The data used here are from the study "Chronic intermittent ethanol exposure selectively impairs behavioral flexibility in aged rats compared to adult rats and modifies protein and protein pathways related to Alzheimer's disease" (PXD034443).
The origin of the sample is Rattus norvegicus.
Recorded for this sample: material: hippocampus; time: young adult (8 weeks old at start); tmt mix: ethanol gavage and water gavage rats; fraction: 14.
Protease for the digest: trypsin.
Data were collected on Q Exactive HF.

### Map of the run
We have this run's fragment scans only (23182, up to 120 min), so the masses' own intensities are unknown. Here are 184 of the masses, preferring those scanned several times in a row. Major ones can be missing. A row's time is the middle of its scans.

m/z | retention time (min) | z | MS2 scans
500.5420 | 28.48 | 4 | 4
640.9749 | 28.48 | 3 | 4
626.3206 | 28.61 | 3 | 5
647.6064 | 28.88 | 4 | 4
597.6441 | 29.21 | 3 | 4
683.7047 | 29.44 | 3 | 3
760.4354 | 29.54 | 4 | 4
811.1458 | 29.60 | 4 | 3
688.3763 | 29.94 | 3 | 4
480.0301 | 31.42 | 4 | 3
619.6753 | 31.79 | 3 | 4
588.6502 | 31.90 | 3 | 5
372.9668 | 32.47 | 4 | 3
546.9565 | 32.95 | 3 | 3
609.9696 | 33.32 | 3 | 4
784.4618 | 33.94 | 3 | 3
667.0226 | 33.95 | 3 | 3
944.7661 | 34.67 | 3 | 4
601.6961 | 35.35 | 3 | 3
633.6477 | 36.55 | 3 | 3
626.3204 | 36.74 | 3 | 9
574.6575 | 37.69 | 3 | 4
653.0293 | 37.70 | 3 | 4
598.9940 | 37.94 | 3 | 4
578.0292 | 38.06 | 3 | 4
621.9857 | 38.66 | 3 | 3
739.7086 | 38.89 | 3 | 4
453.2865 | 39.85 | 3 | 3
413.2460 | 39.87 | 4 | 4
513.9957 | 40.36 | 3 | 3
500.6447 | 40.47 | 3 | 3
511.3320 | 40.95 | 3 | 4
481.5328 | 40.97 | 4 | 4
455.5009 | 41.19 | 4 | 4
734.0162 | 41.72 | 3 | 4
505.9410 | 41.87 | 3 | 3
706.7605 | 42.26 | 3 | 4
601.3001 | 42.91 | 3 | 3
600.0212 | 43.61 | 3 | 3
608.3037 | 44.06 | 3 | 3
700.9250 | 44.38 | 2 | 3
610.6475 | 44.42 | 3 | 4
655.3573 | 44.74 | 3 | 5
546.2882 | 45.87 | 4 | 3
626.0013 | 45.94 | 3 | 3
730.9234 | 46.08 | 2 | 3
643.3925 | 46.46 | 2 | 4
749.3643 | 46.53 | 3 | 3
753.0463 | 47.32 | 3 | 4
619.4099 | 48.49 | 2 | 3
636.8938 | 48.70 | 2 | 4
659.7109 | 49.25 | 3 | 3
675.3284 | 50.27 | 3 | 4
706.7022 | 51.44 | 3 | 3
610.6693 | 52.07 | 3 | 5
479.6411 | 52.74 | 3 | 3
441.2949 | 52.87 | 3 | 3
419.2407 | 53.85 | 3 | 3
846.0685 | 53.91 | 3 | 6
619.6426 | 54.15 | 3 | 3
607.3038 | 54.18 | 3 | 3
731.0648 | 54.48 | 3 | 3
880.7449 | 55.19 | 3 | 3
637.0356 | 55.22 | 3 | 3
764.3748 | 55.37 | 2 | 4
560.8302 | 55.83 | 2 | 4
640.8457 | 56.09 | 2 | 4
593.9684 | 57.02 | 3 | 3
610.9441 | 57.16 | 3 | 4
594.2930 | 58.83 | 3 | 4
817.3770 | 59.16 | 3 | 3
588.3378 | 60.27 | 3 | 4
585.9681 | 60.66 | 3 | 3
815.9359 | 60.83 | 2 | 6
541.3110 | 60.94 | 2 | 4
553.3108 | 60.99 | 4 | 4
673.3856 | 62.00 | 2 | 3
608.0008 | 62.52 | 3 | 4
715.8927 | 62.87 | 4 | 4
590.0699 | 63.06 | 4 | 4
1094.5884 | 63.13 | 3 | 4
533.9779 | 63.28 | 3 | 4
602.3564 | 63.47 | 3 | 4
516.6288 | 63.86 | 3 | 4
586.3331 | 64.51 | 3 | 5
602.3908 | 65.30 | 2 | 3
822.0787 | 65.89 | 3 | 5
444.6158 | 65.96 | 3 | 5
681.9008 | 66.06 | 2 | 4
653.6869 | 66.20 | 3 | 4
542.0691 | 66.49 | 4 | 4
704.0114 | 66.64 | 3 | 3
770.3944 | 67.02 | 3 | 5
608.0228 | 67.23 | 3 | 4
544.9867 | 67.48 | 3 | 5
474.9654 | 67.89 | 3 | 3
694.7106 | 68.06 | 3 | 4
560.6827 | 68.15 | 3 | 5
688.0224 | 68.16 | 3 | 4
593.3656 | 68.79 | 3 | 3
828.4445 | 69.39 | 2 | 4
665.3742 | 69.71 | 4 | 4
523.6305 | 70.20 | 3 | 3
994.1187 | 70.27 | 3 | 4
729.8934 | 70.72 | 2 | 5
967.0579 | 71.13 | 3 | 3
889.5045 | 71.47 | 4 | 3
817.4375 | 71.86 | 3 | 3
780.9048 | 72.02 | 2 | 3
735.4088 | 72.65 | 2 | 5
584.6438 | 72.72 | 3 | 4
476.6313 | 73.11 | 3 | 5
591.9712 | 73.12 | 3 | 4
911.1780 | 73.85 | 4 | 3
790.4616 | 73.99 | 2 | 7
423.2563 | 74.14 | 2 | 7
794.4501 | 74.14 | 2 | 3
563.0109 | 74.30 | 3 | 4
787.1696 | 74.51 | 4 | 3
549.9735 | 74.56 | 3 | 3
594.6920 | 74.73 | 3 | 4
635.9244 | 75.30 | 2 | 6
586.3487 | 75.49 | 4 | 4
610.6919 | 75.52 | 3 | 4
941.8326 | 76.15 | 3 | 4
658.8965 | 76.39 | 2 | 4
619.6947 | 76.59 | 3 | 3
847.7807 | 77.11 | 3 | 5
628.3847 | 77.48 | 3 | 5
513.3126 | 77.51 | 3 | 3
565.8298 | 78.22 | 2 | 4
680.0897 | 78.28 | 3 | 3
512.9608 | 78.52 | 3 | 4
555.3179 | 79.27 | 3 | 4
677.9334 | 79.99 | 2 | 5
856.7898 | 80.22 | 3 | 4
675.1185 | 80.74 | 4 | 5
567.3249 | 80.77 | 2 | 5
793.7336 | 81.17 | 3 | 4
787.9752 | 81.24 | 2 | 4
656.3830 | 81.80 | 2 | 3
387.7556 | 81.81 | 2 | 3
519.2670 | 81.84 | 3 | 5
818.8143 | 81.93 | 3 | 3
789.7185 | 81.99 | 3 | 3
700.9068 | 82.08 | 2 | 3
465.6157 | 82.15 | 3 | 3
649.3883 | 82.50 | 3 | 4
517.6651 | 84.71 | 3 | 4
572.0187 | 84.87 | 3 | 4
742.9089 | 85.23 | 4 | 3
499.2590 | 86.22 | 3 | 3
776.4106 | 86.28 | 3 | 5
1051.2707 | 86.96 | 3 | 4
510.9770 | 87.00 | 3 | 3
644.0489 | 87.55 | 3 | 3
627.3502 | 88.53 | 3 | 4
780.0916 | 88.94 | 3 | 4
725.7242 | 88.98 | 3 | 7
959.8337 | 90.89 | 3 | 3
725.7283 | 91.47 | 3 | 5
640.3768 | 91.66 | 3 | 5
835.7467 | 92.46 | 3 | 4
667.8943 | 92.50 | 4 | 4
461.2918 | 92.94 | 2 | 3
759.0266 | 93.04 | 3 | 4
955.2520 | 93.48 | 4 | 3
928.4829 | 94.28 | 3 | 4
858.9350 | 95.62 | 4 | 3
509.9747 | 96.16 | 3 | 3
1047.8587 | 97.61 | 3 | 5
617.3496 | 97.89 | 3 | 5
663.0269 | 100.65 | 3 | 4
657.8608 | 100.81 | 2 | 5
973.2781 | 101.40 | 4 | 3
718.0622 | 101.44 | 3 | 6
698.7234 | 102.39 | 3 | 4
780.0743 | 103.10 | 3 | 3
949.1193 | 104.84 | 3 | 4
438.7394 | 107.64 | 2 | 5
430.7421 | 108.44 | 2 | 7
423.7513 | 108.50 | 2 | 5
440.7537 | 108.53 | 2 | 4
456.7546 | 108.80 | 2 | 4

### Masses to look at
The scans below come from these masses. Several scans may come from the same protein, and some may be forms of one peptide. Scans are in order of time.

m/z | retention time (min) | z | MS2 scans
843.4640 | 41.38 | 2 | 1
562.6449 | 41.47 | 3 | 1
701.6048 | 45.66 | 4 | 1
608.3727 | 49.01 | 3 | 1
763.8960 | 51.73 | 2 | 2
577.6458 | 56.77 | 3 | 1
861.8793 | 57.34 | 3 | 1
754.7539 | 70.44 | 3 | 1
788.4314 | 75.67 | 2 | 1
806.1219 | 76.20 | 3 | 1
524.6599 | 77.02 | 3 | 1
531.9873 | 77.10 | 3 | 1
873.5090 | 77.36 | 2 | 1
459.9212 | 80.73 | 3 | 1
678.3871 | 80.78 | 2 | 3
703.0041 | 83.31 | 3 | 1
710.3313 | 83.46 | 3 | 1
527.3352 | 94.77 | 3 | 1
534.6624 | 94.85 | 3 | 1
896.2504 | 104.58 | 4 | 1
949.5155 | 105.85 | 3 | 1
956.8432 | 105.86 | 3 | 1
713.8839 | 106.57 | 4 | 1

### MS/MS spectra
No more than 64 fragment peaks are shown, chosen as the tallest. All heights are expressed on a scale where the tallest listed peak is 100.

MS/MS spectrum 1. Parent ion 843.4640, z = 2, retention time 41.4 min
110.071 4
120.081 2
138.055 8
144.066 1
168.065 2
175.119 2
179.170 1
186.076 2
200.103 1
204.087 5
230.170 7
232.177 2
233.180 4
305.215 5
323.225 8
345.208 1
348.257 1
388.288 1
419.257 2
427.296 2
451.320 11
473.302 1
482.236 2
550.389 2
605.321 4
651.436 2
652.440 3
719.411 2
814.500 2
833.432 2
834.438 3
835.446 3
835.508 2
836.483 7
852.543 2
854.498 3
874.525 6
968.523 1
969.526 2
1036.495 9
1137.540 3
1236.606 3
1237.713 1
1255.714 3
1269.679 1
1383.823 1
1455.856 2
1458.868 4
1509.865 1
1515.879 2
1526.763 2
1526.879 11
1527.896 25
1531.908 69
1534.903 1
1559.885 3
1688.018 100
Peptide candidates:
1. [TMTpro]-NGEIDSDTVK[TMTpro]: strong, 90%
Assigned peaks:
y1 451.320
cleaved tag 305.215
b3 605.321
b1 419.257
y2 550.389
b5 833.432
y3 651.436
y6 968.523

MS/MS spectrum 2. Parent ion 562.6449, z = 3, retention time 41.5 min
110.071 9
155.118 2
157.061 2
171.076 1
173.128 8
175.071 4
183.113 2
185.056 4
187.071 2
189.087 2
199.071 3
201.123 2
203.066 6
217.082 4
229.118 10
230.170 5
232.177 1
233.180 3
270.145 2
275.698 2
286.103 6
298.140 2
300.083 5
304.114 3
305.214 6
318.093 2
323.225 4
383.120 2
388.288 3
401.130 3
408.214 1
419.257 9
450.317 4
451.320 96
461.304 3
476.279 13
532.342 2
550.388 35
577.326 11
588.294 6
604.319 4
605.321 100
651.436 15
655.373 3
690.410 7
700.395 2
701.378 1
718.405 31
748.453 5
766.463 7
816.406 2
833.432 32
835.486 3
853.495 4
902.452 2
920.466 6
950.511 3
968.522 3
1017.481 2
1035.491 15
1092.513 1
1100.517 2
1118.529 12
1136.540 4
The same neutral mass as scan 1, at another charge and at about the same time. The peaks in common include that scan's b1, b3, b5, y1, y2, y3 and y6.
Peptide candidates:
1. [TMTpro]-NGEIDSDTVK[TMTpro]: very strong, 99%
Assigned peaks:
b3 605.321
y1 451.320
y2 550.388
b5 833.432
b4 718.405
b7 1035.491
y3 651.436
b2 476.279
b8-H2O 1118.529
a3 577.326
int. ID 229.118
b1 419.257
int. TV-CO 173.128
a4 690.410
y4 766.463
int. DS 203.066
b6 920.466
b3-NH3 588.294
cleaved tag 305.214
int. SDT-H2O 286.103
int. DSD-H2O 300.083
y4-H2O 748.453
y5 853.495
b8 1136.540
int. DS-H2O 185.056
int. DS-CO 175.071
int. DT 217.082
y6-H2O 950.511
int. DT-H2O 199.071
int. SDT 304.114
y5-H2O 835.486
y6 968.522
int. TV 201.123
b6-H2O 902.452
int. DT-CO 189.087
int. DSD 318.093
b4-H2O 700.395
b5-NH3 816.406
b7-H2O 1017.481
int. GE 187.071
y2²⁺ 275.698
int. TV-H2O 183.113
b4-NH3 701.378

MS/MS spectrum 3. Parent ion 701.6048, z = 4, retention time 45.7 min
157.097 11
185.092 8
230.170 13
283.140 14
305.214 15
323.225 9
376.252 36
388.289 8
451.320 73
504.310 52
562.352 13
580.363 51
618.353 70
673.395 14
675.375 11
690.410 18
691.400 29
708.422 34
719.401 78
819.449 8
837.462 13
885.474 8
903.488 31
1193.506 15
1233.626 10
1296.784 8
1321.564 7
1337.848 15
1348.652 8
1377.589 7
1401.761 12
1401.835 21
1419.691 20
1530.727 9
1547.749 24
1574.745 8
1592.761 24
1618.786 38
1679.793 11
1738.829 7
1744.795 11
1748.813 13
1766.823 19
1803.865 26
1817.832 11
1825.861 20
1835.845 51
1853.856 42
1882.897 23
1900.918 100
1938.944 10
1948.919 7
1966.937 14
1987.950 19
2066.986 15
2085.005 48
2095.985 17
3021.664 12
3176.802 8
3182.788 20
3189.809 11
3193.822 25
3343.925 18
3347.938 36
Peptide candidates:
1. [TMTpro]-AQNTPSPGQAQADSSSLEQEK[TMTpro] with a sodium ion in place of a proton (+21.982 Da) (unlocalised): strong, 90%
Assigned peaks:
y15 1900.918
b4 719.401
y1 451.320
b3 618.353
b2 504.310
y2 580.363
b16-H2O 1835.845
y17 2085.005
b16 1853.856
y12 1618.786
b1 376.252
y3 708.422
b6 903.488
y3-NH3 691.400
y14 1803.865
y11 1547.749
b13 1592.761
y15-H2O 1882.897
y10 1419.691
a16 1825.861
y16 1987.950
b15 1766.823
y3-H2O 690.410
b18 2095.985
y17-H2O 2066.986
cleaved tag 305.214
b17 1966.937
int. PGQ 283.140
y2-H2O 562.352
b15-H2O 1748.813
y4 837.462
int. PS-CO 157.097
b14 1679.793
a17 1938.944
y11-NH3 1530.727
b6-H2O 885.474
int. PS 185.092
y4-H2O 819.449
y9 1348.652
b13-H2O 1574.745
b17-H2O 1948.919
a15 1738.829

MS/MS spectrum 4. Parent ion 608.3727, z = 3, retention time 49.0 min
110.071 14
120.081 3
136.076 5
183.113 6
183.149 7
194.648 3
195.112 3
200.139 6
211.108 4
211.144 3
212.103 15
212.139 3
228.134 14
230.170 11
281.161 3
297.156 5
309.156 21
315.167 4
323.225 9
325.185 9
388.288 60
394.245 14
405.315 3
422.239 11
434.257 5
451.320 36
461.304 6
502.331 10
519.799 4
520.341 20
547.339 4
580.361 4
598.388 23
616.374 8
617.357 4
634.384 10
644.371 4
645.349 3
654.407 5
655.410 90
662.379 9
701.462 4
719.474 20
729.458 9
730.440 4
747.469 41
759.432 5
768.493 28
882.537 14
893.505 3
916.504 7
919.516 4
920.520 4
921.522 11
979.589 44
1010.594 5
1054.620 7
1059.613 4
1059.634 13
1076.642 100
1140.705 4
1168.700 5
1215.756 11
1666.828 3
Peptide candidates:
1. LNSK[TMTpro]PPNIGFK[TMTpro]: very strong, 99%
Assigned peaks:
y7 1076.642
y3 655.410
y6 979.589
b4 747.469
y1 451.320
y4 768.493
y2 598.388
int. PPN 309.156
int. SK[TMTpro] 520.341
a4 719.474
int. PN 212.103
y5 882.537
b2 228.134
int. PPNI 422.239
int. NSK[TMTpro] 634.384
int. SK[TMTpro]-H2O 502.331
int. PNI 325.185
b4-H2O 729.458
int. NSK[TMTpro]-H2O 616.374
a2 200.139
b3-H2O 297.156
b8 1168.700
y7-NH3 1059.613
b4-NH3 730.440
b7-NH3²⁺ 519.799
a8 1140.705
b3 315.167
b2-NH3 211.108
int. PP 195.112
imm. F 120.081

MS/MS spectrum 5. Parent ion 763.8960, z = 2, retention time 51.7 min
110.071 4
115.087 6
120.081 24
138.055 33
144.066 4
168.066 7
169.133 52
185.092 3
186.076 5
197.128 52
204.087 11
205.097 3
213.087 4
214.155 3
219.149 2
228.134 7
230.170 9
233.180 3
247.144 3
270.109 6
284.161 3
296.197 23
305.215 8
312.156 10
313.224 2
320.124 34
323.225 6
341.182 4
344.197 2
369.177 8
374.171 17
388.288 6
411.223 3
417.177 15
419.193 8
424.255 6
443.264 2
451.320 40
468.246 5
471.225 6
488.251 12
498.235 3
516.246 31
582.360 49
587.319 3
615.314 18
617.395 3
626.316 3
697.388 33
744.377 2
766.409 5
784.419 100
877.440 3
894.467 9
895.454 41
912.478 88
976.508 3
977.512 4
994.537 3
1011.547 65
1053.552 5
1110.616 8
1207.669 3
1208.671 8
Peptide candidates:
1. FGDPVVQSDMK[TMTpro]: very strong, 99%
Assigned peaks:
y4 784.419
y5 912.478
y6 1011.547
int. PV-CO 169.133
int. PV 197.128
y2 582.360
y5-NH3 895.454
y1 451.320
b3 320.124
y3 697.388
b5 516.246
imm. F 120.081
int. PVV 296.197
b6 615.314
b4 417.177
a5 488.251
int. DPV 312.156
y5-H2O 894.467
int. GDPV 369.177
cleaved tag 305.215
y7 1110.616
int. VQ 228.134
int. GDP 270.109
int. PVVQ 424.255
y4-H2O 766.409
int. DP 213.087
a6 587.319
b2 205.097
y8 1207.669
int. DP-CO 185.092
b5-H2O 498.235
int. DPVV 411.223
int. PVVQSD 626.316

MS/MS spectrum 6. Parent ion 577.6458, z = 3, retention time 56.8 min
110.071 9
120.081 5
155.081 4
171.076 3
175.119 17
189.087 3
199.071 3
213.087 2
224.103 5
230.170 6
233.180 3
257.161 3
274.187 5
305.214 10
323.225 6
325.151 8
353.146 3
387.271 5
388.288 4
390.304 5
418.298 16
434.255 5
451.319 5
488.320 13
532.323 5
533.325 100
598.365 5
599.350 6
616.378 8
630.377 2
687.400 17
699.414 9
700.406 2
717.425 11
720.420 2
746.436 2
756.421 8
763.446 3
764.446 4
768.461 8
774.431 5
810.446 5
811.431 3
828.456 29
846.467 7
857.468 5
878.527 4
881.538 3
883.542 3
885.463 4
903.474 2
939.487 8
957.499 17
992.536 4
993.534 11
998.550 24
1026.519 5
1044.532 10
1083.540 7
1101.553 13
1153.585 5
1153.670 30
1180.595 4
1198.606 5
Peptide candidates: no confident match

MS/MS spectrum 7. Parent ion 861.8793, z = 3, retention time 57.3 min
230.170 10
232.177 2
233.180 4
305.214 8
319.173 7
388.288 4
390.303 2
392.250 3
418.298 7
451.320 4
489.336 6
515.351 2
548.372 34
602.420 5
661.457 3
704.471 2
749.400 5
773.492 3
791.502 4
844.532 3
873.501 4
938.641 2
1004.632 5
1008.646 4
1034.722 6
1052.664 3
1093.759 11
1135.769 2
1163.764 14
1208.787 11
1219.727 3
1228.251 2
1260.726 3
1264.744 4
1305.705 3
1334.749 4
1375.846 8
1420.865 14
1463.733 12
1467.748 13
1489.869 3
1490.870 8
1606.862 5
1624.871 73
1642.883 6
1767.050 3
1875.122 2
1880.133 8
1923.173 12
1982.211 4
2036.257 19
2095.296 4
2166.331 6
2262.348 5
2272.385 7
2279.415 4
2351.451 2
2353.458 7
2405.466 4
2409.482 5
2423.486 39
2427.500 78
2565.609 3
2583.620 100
Peptide candidates:
1. [TMTpro]-LAIK[TMTpro]EPDDK[TMTpro]IPK[TMTpro]: very strong, 99%
Assigned peaks:
precursor 2583.620
y2 548.372
b10 2036.257
b5 1163.764
y7 1420.865
b9 1923.173
y4 1093.759
y5 1208.787
b7 1375.846
cleaved tag 305.214
b8 1490.870
b1 418.298
b2 489.336
b4 1034.722
y11 2166.331
b3 602.420
y10 2095.296
int. PDDK[TMTpro]I 873.501
y1 451.320
y9 1982.211
y3 661.457
a5 1135.769
a1 390.303

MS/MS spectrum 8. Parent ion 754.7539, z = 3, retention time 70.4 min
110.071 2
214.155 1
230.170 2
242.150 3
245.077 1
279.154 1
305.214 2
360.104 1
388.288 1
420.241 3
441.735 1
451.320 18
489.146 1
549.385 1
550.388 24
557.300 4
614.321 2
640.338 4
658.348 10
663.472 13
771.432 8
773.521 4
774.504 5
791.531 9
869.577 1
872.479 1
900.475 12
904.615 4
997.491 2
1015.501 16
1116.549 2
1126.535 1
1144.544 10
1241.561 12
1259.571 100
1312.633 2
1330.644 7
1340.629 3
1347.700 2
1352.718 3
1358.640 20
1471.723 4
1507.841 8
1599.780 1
Peptide candidates:
1. [TMTpro]-DHTLEDEDVIQIVK[TMTpro]: very strong, 99%
Assigned peaks:
b8 1259.571
y2 550.388
b9 1358.640
y1 451.320
b6 1015.501
y3 663.472
b8-H2O 1241.561
b5 900.475
b3 658.348
b7 1144.544
y4 791.531
b4 771.432
a9 1330.644
y4-NH3 774.504
y5 904.615
b3-H2O 640.338
b2 557.300
b10 1471.723
y4-H2O 773.521
int. IQ 242.150
b1 420.241
b9-H2O 1340.629
b6-H2O 997.491
a7 1116.549
imm. H 110.071
cleaved tag 305.214
int. IQ-CO 214.155
a5 872.479
int. EDED 489.146
b7-H2O 1126.535
int. DED 360.104
b2²⁺ 279.154
int. ED 245.077
b11 1599.780
b5-H2O²⁺ 441.735

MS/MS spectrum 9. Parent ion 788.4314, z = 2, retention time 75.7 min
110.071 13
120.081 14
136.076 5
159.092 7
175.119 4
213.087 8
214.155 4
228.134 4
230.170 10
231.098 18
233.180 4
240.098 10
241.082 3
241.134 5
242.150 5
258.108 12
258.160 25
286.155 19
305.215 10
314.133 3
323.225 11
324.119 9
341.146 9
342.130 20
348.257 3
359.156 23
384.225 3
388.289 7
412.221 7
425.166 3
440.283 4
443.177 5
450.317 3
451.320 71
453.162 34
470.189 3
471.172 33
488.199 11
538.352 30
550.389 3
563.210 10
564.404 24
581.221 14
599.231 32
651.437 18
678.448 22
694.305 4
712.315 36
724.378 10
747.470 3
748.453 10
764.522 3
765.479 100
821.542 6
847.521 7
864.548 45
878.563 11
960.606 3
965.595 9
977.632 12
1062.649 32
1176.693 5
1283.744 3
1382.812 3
Peptide candidates: unknown

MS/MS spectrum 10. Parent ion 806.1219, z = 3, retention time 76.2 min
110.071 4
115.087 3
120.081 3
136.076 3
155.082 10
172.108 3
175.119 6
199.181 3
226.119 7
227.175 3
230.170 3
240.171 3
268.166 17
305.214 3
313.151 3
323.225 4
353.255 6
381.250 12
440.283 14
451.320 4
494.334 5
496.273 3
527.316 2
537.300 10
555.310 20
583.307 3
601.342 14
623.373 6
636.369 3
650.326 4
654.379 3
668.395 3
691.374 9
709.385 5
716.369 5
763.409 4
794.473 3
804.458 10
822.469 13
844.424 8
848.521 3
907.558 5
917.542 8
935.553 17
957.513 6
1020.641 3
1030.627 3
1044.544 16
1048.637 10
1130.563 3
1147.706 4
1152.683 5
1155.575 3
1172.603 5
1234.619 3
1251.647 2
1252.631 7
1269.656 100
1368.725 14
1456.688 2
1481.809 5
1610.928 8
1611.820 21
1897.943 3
Peptide candidates:
1. [TMTpro]-SYPGLLIVPQSIQDNALQR: very strong, 99%
Assigned peaks:
y11 1269.656
b2 555.310
b6 935.553
int. PGL 268.166
y9 1044.544
y12 1368.725
y5 601.342
b5 822.469
int. PGLL 381.250
b5-H2O 804.458
int. PG 155.082
b7 1048.637
b2-H2O 537.300
b4-H2O 691.374
y7 844.424
b6-H2O 917.542
int. PQ 226.119
y11-NH3 1252.631
y1 175.119
y8 957.513
b4 709.385
a6 907.558
y13 1481.809
int. PGLLI 494.334
y10 1172.603
y6 716.369
b8 1147.706
a5 794.473
int. PQS 313.151
int. LL-CO 199.181
b7-H2O 1030.627
imm. Y 136.076
y10-NH3 1155.575
a7 1020.641
cleaved tag 305.214
int. LL 227.175
y11-H2O 1251.647
a2 527.316

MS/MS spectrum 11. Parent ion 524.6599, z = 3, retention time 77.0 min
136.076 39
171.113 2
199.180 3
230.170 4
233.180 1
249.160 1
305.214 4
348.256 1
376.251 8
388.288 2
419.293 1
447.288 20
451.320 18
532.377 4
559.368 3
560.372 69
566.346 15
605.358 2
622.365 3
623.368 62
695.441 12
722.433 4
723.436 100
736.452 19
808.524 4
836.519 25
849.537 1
Peptide candidates:
1. [TMTpro]-AALYIIGDK[TMTpro]: very strong, 99%
Assigned peaks:
b4 723.436
b3 560.372
y3 623.368
imm. Y 136.076
b5 836.519
b2 447.288
y4 736.452
y1 451.320
y2 566.346
a4 695.441
b1 376.251
a3 532.377
cleaved tag 305.214
a5 808.524
int. IG 171.113
y3-H2O 605.358
y5 849.537
a2 419.293
a1 348.256

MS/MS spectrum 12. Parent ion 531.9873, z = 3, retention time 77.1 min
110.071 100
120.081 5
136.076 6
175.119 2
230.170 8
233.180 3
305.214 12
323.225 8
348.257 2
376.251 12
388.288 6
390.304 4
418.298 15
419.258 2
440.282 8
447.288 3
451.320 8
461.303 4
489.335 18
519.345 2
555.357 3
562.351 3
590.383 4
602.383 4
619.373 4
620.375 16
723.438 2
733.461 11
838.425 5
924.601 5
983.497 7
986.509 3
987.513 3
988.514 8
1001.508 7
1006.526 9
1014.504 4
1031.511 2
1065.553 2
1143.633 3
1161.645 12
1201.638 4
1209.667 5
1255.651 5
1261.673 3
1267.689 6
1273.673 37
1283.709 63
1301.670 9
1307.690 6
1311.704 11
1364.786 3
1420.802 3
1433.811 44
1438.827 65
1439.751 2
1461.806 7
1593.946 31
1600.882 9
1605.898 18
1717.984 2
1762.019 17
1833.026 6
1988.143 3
Peptide candidates: no peptide assigned

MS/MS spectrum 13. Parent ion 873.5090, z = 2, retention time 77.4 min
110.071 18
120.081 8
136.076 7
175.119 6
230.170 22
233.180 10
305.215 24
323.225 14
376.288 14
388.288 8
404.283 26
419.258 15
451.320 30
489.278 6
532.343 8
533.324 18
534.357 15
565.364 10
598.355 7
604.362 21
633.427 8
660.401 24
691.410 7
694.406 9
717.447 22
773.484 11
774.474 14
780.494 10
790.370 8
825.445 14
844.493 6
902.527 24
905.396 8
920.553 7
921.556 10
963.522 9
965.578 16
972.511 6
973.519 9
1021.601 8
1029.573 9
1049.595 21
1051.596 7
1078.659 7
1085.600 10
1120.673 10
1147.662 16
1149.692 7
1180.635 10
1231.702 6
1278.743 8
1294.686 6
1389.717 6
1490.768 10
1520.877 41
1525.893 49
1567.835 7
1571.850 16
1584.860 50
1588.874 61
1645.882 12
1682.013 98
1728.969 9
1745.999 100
Peptide candidates:
1. [TMTpro]-VEALGQFVM[Oxidation]K[TMTpro]: very strong, 99%
Assigned peaks:
y1 451.320
b1 404.283
b6 902.527
cleaved tag 305.215
b4 717.447
b3 604.362
b7 1049.595
b2 533.324
y6-CH4SO 965.578
y2-CH4SO 534.357
a1 376.288
b5 774.474
y4-CH4SO 780.494
y6 1029.573
imm. F 120.081
a7 1021.601
y9-CH4SO 1278.743
y3-CH4SO 633.427
y2 598.355
y7-CH4SO 1078.659
y8-CH4SO 1149.692
y4 844.493
b9-CH4SO 1231.702
Probable co-eluting peptide: [TMTpro]-VWTSGQVEEYDLDADDINSR (3+), giving y1 175.119, y4 489.278, b3 691.410, y7 790.370, y8 905.396, b6 963.522

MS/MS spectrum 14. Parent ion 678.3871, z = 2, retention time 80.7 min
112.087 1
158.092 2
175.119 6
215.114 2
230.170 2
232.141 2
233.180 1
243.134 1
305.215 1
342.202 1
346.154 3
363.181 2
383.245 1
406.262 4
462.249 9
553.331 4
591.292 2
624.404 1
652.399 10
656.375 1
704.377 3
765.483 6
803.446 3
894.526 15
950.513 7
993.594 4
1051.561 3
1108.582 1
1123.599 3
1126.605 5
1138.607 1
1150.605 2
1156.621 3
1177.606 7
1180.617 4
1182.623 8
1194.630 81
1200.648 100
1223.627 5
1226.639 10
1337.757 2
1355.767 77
Peptide candidates:
1. [TMTpro]-TFVLEVMGR: very strong, 99%
Assigned peaks:
precursor 1355.767
b5 894.526
b3 652.399
y4 462.249
y8 950.513
y1 175.119
b4 765.483
b1 406.262
b2 553.331
b6 993.594
y7 803.446
y6 704.377
y3-NH3 346.154
y2-NH3 215.114
y1-NH3 158.092
y3 363.181
y2 232.141
y5 591.292
imm. R-NH3 112.087
int. VLE 342.202
cleaved tag 305.215
a3 624.404

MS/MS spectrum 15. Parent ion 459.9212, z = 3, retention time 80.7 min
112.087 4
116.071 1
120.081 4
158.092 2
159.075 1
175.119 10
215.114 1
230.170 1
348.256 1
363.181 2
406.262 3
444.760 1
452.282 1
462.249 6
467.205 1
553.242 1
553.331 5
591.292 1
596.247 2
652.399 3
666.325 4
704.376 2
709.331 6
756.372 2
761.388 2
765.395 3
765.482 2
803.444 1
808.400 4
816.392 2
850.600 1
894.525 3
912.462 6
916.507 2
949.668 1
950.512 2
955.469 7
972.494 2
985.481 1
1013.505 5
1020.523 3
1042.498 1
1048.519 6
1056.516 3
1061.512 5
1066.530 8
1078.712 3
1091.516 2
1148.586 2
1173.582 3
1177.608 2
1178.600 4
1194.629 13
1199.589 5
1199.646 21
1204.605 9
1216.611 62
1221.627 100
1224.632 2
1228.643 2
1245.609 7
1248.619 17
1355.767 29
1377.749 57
Peptide candidates:
1. [TMTpro]-TFVLEVMGR with a sodium ion in place of a proton (+21.982 Da) (unlocalised): weak, 40%
2. something unlisted: weak, 60%
Assigned peaks:
precursor 1377.749
y1 175.119
y8-NH3 955.469
y4 462.249
y6-NH3 709.331
b2 553.331
imm. F 120.081
y7-NH3 808.400
imm. R-NH3 112.087
b1 406.262
b3 652.399
y8 972.494
b5 916.507
y1-NH3 158.092
y5-NH3 596.247
b4 765.482
y3 363.181
y2-NH3 215.114

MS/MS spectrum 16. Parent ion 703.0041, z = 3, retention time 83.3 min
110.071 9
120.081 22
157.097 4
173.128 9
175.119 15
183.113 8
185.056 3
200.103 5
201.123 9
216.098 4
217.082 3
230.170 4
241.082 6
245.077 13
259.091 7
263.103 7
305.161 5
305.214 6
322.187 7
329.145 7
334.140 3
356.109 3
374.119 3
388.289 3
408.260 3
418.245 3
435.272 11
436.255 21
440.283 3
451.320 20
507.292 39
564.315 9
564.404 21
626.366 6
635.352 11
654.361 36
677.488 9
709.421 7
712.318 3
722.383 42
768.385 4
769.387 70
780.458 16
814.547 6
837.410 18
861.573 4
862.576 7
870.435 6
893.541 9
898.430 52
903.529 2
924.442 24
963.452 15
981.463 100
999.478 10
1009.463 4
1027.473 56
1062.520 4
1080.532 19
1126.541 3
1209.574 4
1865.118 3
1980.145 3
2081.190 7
Peptide candidates:
1. [TMTpro]-MAFDEEVGSDSAELFR: very strong, 99%
Assigned peaks:
y9 981.463
b4 769.387
b6 1027.473
b5 898.430
y6 722.383
b2 507.292
b3 654.361
y8 924.442
imm. F 120.081
b1 436.255
y10 1080.532
y7 837.410
y1 175.119
y9-H2O 963.452
int. DE 245.077
y5 635.352
y3 435.272
a6 999.478
y4 564.315
int. EE 259.091
y2 322.187
int. FD 263.103
a5 870.435
cleaved tag 305.214
a3 626.366
int. EE-H2O 241.082
y2-NH3 305.161
y10-H2O 1062.520
b6-H2O 1009.463
int. VG 157.097
y11 1209.574
int. DEE 374.119
int. DE-CO 217.082
int. AFD 334.140
int. DEE-H2O 356.109
b7 1126.541
a1 408.260
y3-NH3 418.245

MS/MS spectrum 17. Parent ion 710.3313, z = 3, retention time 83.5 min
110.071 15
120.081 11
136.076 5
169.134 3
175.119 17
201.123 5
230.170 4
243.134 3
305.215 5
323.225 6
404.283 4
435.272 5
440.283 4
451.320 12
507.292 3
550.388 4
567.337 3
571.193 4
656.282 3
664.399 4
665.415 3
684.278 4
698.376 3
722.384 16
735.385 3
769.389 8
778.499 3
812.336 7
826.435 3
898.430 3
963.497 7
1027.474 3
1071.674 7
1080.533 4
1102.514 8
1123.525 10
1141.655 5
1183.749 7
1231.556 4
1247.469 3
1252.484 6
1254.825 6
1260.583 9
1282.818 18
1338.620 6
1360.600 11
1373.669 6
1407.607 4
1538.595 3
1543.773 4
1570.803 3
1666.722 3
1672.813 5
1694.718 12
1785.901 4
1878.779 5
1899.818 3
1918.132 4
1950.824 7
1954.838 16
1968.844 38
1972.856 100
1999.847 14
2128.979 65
Peptide candidates:
1. [TMTpro]-MAFDEEVGSDSAELFR and a sodium ion in place of a proton (+21.982 Da), position not fixed by the fragments: weak, 40%
2. something unlisted: weak, 60%
Assigned peaks:
precursor 2128.979
y1 175.119
y6 722.384
b13 1694.718
y12 1360.600
imm. F 120.081
b4 769.389
y3 435.272
cleaved tag 305.215
b10 1407.607
y10 1080.533
y11 1231.556
b5 898.430
a13 1666.722
b2 507.292

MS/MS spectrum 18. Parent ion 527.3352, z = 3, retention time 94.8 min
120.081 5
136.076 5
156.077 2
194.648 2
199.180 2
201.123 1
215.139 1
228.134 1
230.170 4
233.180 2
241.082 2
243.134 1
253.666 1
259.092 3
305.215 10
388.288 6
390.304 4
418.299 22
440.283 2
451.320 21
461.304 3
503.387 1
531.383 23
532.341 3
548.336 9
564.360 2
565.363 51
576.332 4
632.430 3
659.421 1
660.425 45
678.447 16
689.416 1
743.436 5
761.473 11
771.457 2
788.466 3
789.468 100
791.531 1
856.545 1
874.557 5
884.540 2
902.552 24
Peptide candidates:
1. [TMTpro]-LLEELLNK[TMTpro]: very strong, 99%
Assigned peaks:
b4 789.468
y2 565.363
b3 660.425
b5 902.552
b2 531.383
b1 418.299
y1 451.320
y3 678.447
a4 761.473
cleaved tag 305.215
y2-NH3 548.336
a5 874.557
a1 390.304
a3 632.430
int. EE 259.092
int. EE-H2O 241.082
b5-H2O 884.540
b4-H2O 771.457
int. LE 243.134
y4 791.531
int. LE-CO 215.139
int. LN 228.134
a2 503.387

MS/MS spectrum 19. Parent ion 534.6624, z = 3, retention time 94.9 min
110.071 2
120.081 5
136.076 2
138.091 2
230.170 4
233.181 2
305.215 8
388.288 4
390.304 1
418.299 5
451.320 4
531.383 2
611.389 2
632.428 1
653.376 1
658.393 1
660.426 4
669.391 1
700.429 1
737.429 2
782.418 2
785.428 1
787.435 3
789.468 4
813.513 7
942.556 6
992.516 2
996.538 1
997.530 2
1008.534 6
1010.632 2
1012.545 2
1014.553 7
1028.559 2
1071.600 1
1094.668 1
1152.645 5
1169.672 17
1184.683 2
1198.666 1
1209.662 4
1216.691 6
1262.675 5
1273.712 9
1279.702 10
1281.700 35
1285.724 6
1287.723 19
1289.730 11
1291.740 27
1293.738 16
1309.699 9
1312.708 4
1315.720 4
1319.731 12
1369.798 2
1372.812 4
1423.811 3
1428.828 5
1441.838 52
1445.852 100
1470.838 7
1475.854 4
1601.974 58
Peptide candidates: unassigned

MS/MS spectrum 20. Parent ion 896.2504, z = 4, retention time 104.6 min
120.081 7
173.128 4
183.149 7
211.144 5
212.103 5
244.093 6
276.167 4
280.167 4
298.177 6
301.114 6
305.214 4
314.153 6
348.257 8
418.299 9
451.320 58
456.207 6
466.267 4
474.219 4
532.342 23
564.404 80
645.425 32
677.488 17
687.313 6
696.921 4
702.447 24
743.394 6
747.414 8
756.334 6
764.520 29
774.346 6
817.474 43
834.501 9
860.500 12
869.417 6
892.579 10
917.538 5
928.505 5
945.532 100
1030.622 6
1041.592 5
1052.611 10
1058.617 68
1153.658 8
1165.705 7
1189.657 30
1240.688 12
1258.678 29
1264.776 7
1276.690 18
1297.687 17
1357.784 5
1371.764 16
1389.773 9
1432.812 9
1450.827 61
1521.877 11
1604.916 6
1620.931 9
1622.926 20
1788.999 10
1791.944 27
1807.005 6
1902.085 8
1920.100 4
Peptide candidates:
1. [TMTpro]-LNIGDQIMSIN[Deamidated]GTSLVGLPLSTC[Carbamidomethyl]QSIIK[TMTpro]: strong, 90%
Assigned peaks:
b6 945.532
y2 564.404
b7 1058.617
y10 1450.827
y1 451.320
b5 817.474
b3 645.425
b8 1189.657
b9-H2O 1258.678
y4 764.520
b4 702.447
b2 532.342
b9 1276.690
y3 677.488
b10-H2O 1371.764
y13²⁺ 860.500
y8 1240.688
y5 892.579
y6 1052.611
b10 1389.773
y10-H2O 1432.812
y12 1620.931
b1 418.299
y7 1153.658
int. LP-CO 183.149
a7 1030.622
int. GDQ 301.114
int. PLSTC[Carbamidomethyl]Q 687.313
int. DQ 244.093
int. PLS 298.177
int. LP 211.144
b6-NH3 928.505
b7-NH3 1041.592
a6 917.538
cleaved tag 305.214
int. PLS-H2O 280.167
y15 1920.100

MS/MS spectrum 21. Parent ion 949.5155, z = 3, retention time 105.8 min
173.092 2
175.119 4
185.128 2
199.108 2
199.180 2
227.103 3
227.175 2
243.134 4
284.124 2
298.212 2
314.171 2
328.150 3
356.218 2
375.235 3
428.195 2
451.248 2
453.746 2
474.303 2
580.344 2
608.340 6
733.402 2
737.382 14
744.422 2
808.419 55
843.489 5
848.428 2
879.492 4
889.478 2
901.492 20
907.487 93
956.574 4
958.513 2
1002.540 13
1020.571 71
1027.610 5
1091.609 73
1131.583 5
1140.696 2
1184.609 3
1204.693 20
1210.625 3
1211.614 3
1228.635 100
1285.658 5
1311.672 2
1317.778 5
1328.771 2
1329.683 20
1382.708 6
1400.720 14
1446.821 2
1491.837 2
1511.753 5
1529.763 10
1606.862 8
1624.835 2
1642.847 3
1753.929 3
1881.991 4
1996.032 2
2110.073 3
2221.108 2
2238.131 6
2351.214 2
Peptide candidates:
1. [TMTpro]-M[Oxidation]GVEAVLALLEATPETPAC[Carbamidomethyl]VVSLR: very strong, 99%
Assigned peaks:
y11 1228.635
b6 907.487
b8 1091.609
b7 1020.571
b5 808.419
y12 1329.683
y8 901.492
b9 1204.693
b4 737.382
y13 1400.720
y9 1002.540
y14 1529.763
b3 608.340
y13-H2O 1382.708
b8-CH4SO 1027.610
b10 1317.778
y10 1131.583
b6-CH4SO 843.489
y14-H2O 1511.753
b7-CH4SO 956.574
y1 175.119
int. LE 243.134
a6 879.492
y3 375.235
int. TPE 328.150
int. PE 227.103
y15 1642.847
y11-NH3 1211.614
y11-H2O 1210.625
b5-CH4SO 744.422
a3 580.344
b9-CH4SO 1140.696
b11 1446.821
y15-H2O 1624.835
y8²⁺ 451.248
y12-H2O 1311.672
int. LL 227.175
int. LA 185.128
int. LL-CO 199.180
y4 474.303
int. TP 199.108
int. PAC[Carbamidomethyl]V 428.195
y6 733.402
b6-H2O 889.478
int. LLE 356.218
int. LAL 298.212
int. AT 173.092
int. LEA 314.171

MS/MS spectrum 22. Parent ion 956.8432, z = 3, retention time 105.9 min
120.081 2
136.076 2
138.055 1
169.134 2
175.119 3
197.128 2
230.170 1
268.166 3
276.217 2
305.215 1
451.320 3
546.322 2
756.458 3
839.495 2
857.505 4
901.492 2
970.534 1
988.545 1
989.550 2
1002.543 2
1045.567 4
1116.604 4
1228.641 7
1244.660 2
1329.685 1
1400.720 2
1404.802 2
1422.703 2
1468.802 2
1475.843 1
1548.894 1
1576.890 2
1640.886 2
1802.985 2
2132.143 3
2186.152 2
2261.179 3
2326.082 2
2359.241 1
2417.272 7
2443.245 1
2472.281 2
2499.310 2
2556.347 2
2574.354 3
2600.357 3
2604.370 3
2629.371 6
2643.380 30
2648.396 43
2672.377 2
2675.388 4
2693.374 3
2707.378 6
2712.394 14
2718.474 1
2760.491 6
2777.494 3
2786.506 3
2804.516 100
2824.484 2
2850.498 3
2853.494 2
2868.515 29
Peptide candidates:
1. [TMTpro]-M[Oxidation]GVEAVLALLEATPETPAC[Carbamidomethyl]VVSLR, carrying a sodium ion in place of a proton (+21.982 Da) at an undetermined site: weak, 40%
2. something unlisted: weak, 60%
Assigned peaks:
precursor 2868.515
y23 2417.272
y11 1228.641
y1 175.119
y20 2132.143
y21 2261.179
y9 1002.543
b13-CH4SO 1576.890
y13 1400.720
b11-CH4SO 1404.802
y8 901.492
b11 1468.802
b13 1640.886
b15-CH4SO 1802.985
cleaved tag 305.215
b12-CH4SO 1475.843
y12 1329.685

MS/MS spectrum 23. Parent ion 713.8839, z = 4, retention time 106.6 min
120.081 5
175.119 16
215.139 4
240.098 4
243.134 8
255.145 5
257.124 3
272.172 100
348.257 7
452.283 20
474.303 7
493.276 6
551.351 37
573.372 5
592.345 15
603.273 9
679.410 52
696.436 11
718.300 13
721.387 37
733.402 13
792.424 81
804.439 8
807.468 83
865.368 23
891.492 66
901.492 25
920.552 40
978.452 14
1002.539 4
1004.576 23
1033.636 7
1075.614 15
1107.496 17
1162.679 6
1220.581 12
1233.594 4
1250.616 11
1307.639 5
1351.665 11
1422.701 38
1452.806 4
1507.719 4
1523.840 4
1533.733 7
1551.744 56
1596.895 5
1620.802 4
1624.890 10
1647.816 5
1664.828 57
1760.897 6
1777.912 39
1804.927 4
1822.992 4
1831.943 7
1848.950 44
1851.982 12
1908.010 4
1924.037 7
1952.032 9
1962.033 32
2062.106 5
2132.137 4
Relative to scan 21, this peptide measures about 5.98 Da heavier. The peaks in common include that scan's y1, y4, y6, y8 and y9. Moved by the same mass: that scan's b11 to 1452.806.
Peptide candidates:
1. [TMTpro]-MGVEAVLALLEATPETPAC[Carbamidomethyl]VVSLR with a sodium ion in place of a proton (+21.982 Da) (unlocalised): strong, 90%
Assigned peaks:
b5 792.424
b6 891.492
y15 1664.828
y14 1551.744
y17 1848.950
y16 1777.912
b4 721.387
y18 1962.033
y8 901.492
b7 1004.576
y1 175.119
b8 1075.614
b3 592.345
y6 733.402
b13 1624.890
b16 1952.032
y7 804.439
y14-H2O 1533.733
a16 1924.037
y4 474.303
b2 493.276
y16-NH3 1760.897
y5 573.372
a13 1596.895
b11 1452.806
y9 1002.539
b12 1523.840
y20 2132.137

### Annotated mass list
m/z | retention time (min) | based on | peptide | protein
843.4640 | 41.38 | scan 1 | [TMTpro]-NGEIDSDTVK[TMTpro] | Pfkp
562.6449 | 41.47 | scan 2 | [TMTpro]-NGEIDSDTVK[TMTpro] | Pfkp
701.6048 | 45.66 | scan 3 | [TMTpro]-AQNTPSPGQAQADSSSLEQEK[TMTpro] with a sodium ion in place of a proton (+21.982 Da) (unlocalised) | Sbf1
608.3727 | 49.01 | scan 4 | LNSK[TMTpro]PPNIGFK[TMTpro] | Drg1
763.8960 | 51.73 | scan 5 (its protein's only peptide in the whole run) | FGDPVVQSDMK[TMTpro] | Hspa1b (rests on one peptide)
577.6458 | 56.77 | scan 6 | no label | -
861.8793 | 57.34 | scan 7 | [TMTpro]-LAIK[TMTpro]EPDDK[TMTpro]IPK[TMTpro] | Pfkp
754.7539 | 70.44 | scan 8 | [TMTpro]-DHTLEDEDVIQIVK[TMTpro] | Drg1
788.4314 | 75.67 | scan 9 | no label | -
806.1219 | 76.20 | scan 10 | [TMTpro]-SYPGLLIVPQSIQDNALQR | Sbf1
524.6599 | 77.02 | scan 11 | [TMTpro]-AALYIIGDK[TMTpro] | Sbf1
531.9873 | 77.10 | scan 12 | no label | -
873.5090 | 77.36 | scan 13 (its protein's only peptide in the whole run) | [TMTpro]-VEALGQFVM[Oxidation]K[TMTpro] | Gnb5 (rests on one peptide)
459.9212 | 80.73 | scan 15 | [TMTpro]-TFVLEVMGR, carrying a sodium ion in place of a proton (+21.982 Da) at an undetermined site (only a guess) | Pfkp (or a close relative), if the peptide is right
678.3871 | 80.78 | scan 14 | [TMTpro]-TFVLEVMGR | Pfkp (or a close relative)
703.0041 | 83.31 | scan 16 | [TMTpro]-MAFDEEVGSDSAELFR | Sbf1
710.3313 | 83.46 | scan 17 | [TMTpro]-MAFDEEVGSDSAELFR with a sodium ion in place of a proton (+21.982 Da) (unlocalised) (only a guess) | Sbf1, if the peptide is right
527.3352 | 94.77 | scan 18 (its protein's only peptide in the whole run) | [TMTpro]-LLEELLNK[TMTpro] | Exoc2 (rests on one peptide)
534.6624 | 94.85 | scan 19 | no label | -
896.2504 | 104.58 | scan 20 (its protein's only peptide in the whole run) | [TMTpro]-LNIGDQIMSIN[Deamidated]GTSLVGLPLSTC[Carbamidomethyl]QSIIK[TMTpro] | Apba1 (rests on one peptide)
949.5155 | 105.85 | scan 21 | [TMTpro]-M[Oxidation]GVEAVLALLEATPETPAC[Carbamidomethyl]VVSLR | Pfkp
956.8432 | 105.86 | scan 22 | [TMTpro]-M[Oxidation]GVEAVLALLEATPETPAC[Carbamidomethyl]VVSLR with a sodium ion in place of a proton (+21.982 Da) (unlocalised) (only a guess) | Pfkp, if the peptide is right
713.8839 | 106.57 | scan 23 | [TMTpro]-MGVEAVLALLEATPETPAC[Carbamidomethyl]VVSLR and a sodium ion in place of a proton (+21.982 Da), position not fixed by the fragments | Pfkp

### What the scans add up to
- Scans 1, 2, 7, 14, 21 and 23: 4 peptides of ATP-dependent 6-phosphofructokinase, platelet type (Pfkp, P47860). These scans cover residues 151-160, 211-219, 325-348 and 397-408 of its 788 residues. 1 of the peptides could also come from a close relative. Scans 15 and 22 may belong here too.
- Scans 3, 10, 11 and 16: 4 peptides of SET binding factor 1 (Sbf1, M0RAP5). These scans cover residues 993-1008, 1164-1182, 1223-1243 and 1350-1358 of its 1893 residues. Scan 17 may belong here too.
- Scans 4 and 8: 2 peptides of Developmentally-regulated GTP-binding protein 1 (Drg1, Q5I0F0). These scans cover residues 172-182 and 353-366 of its 367 residues.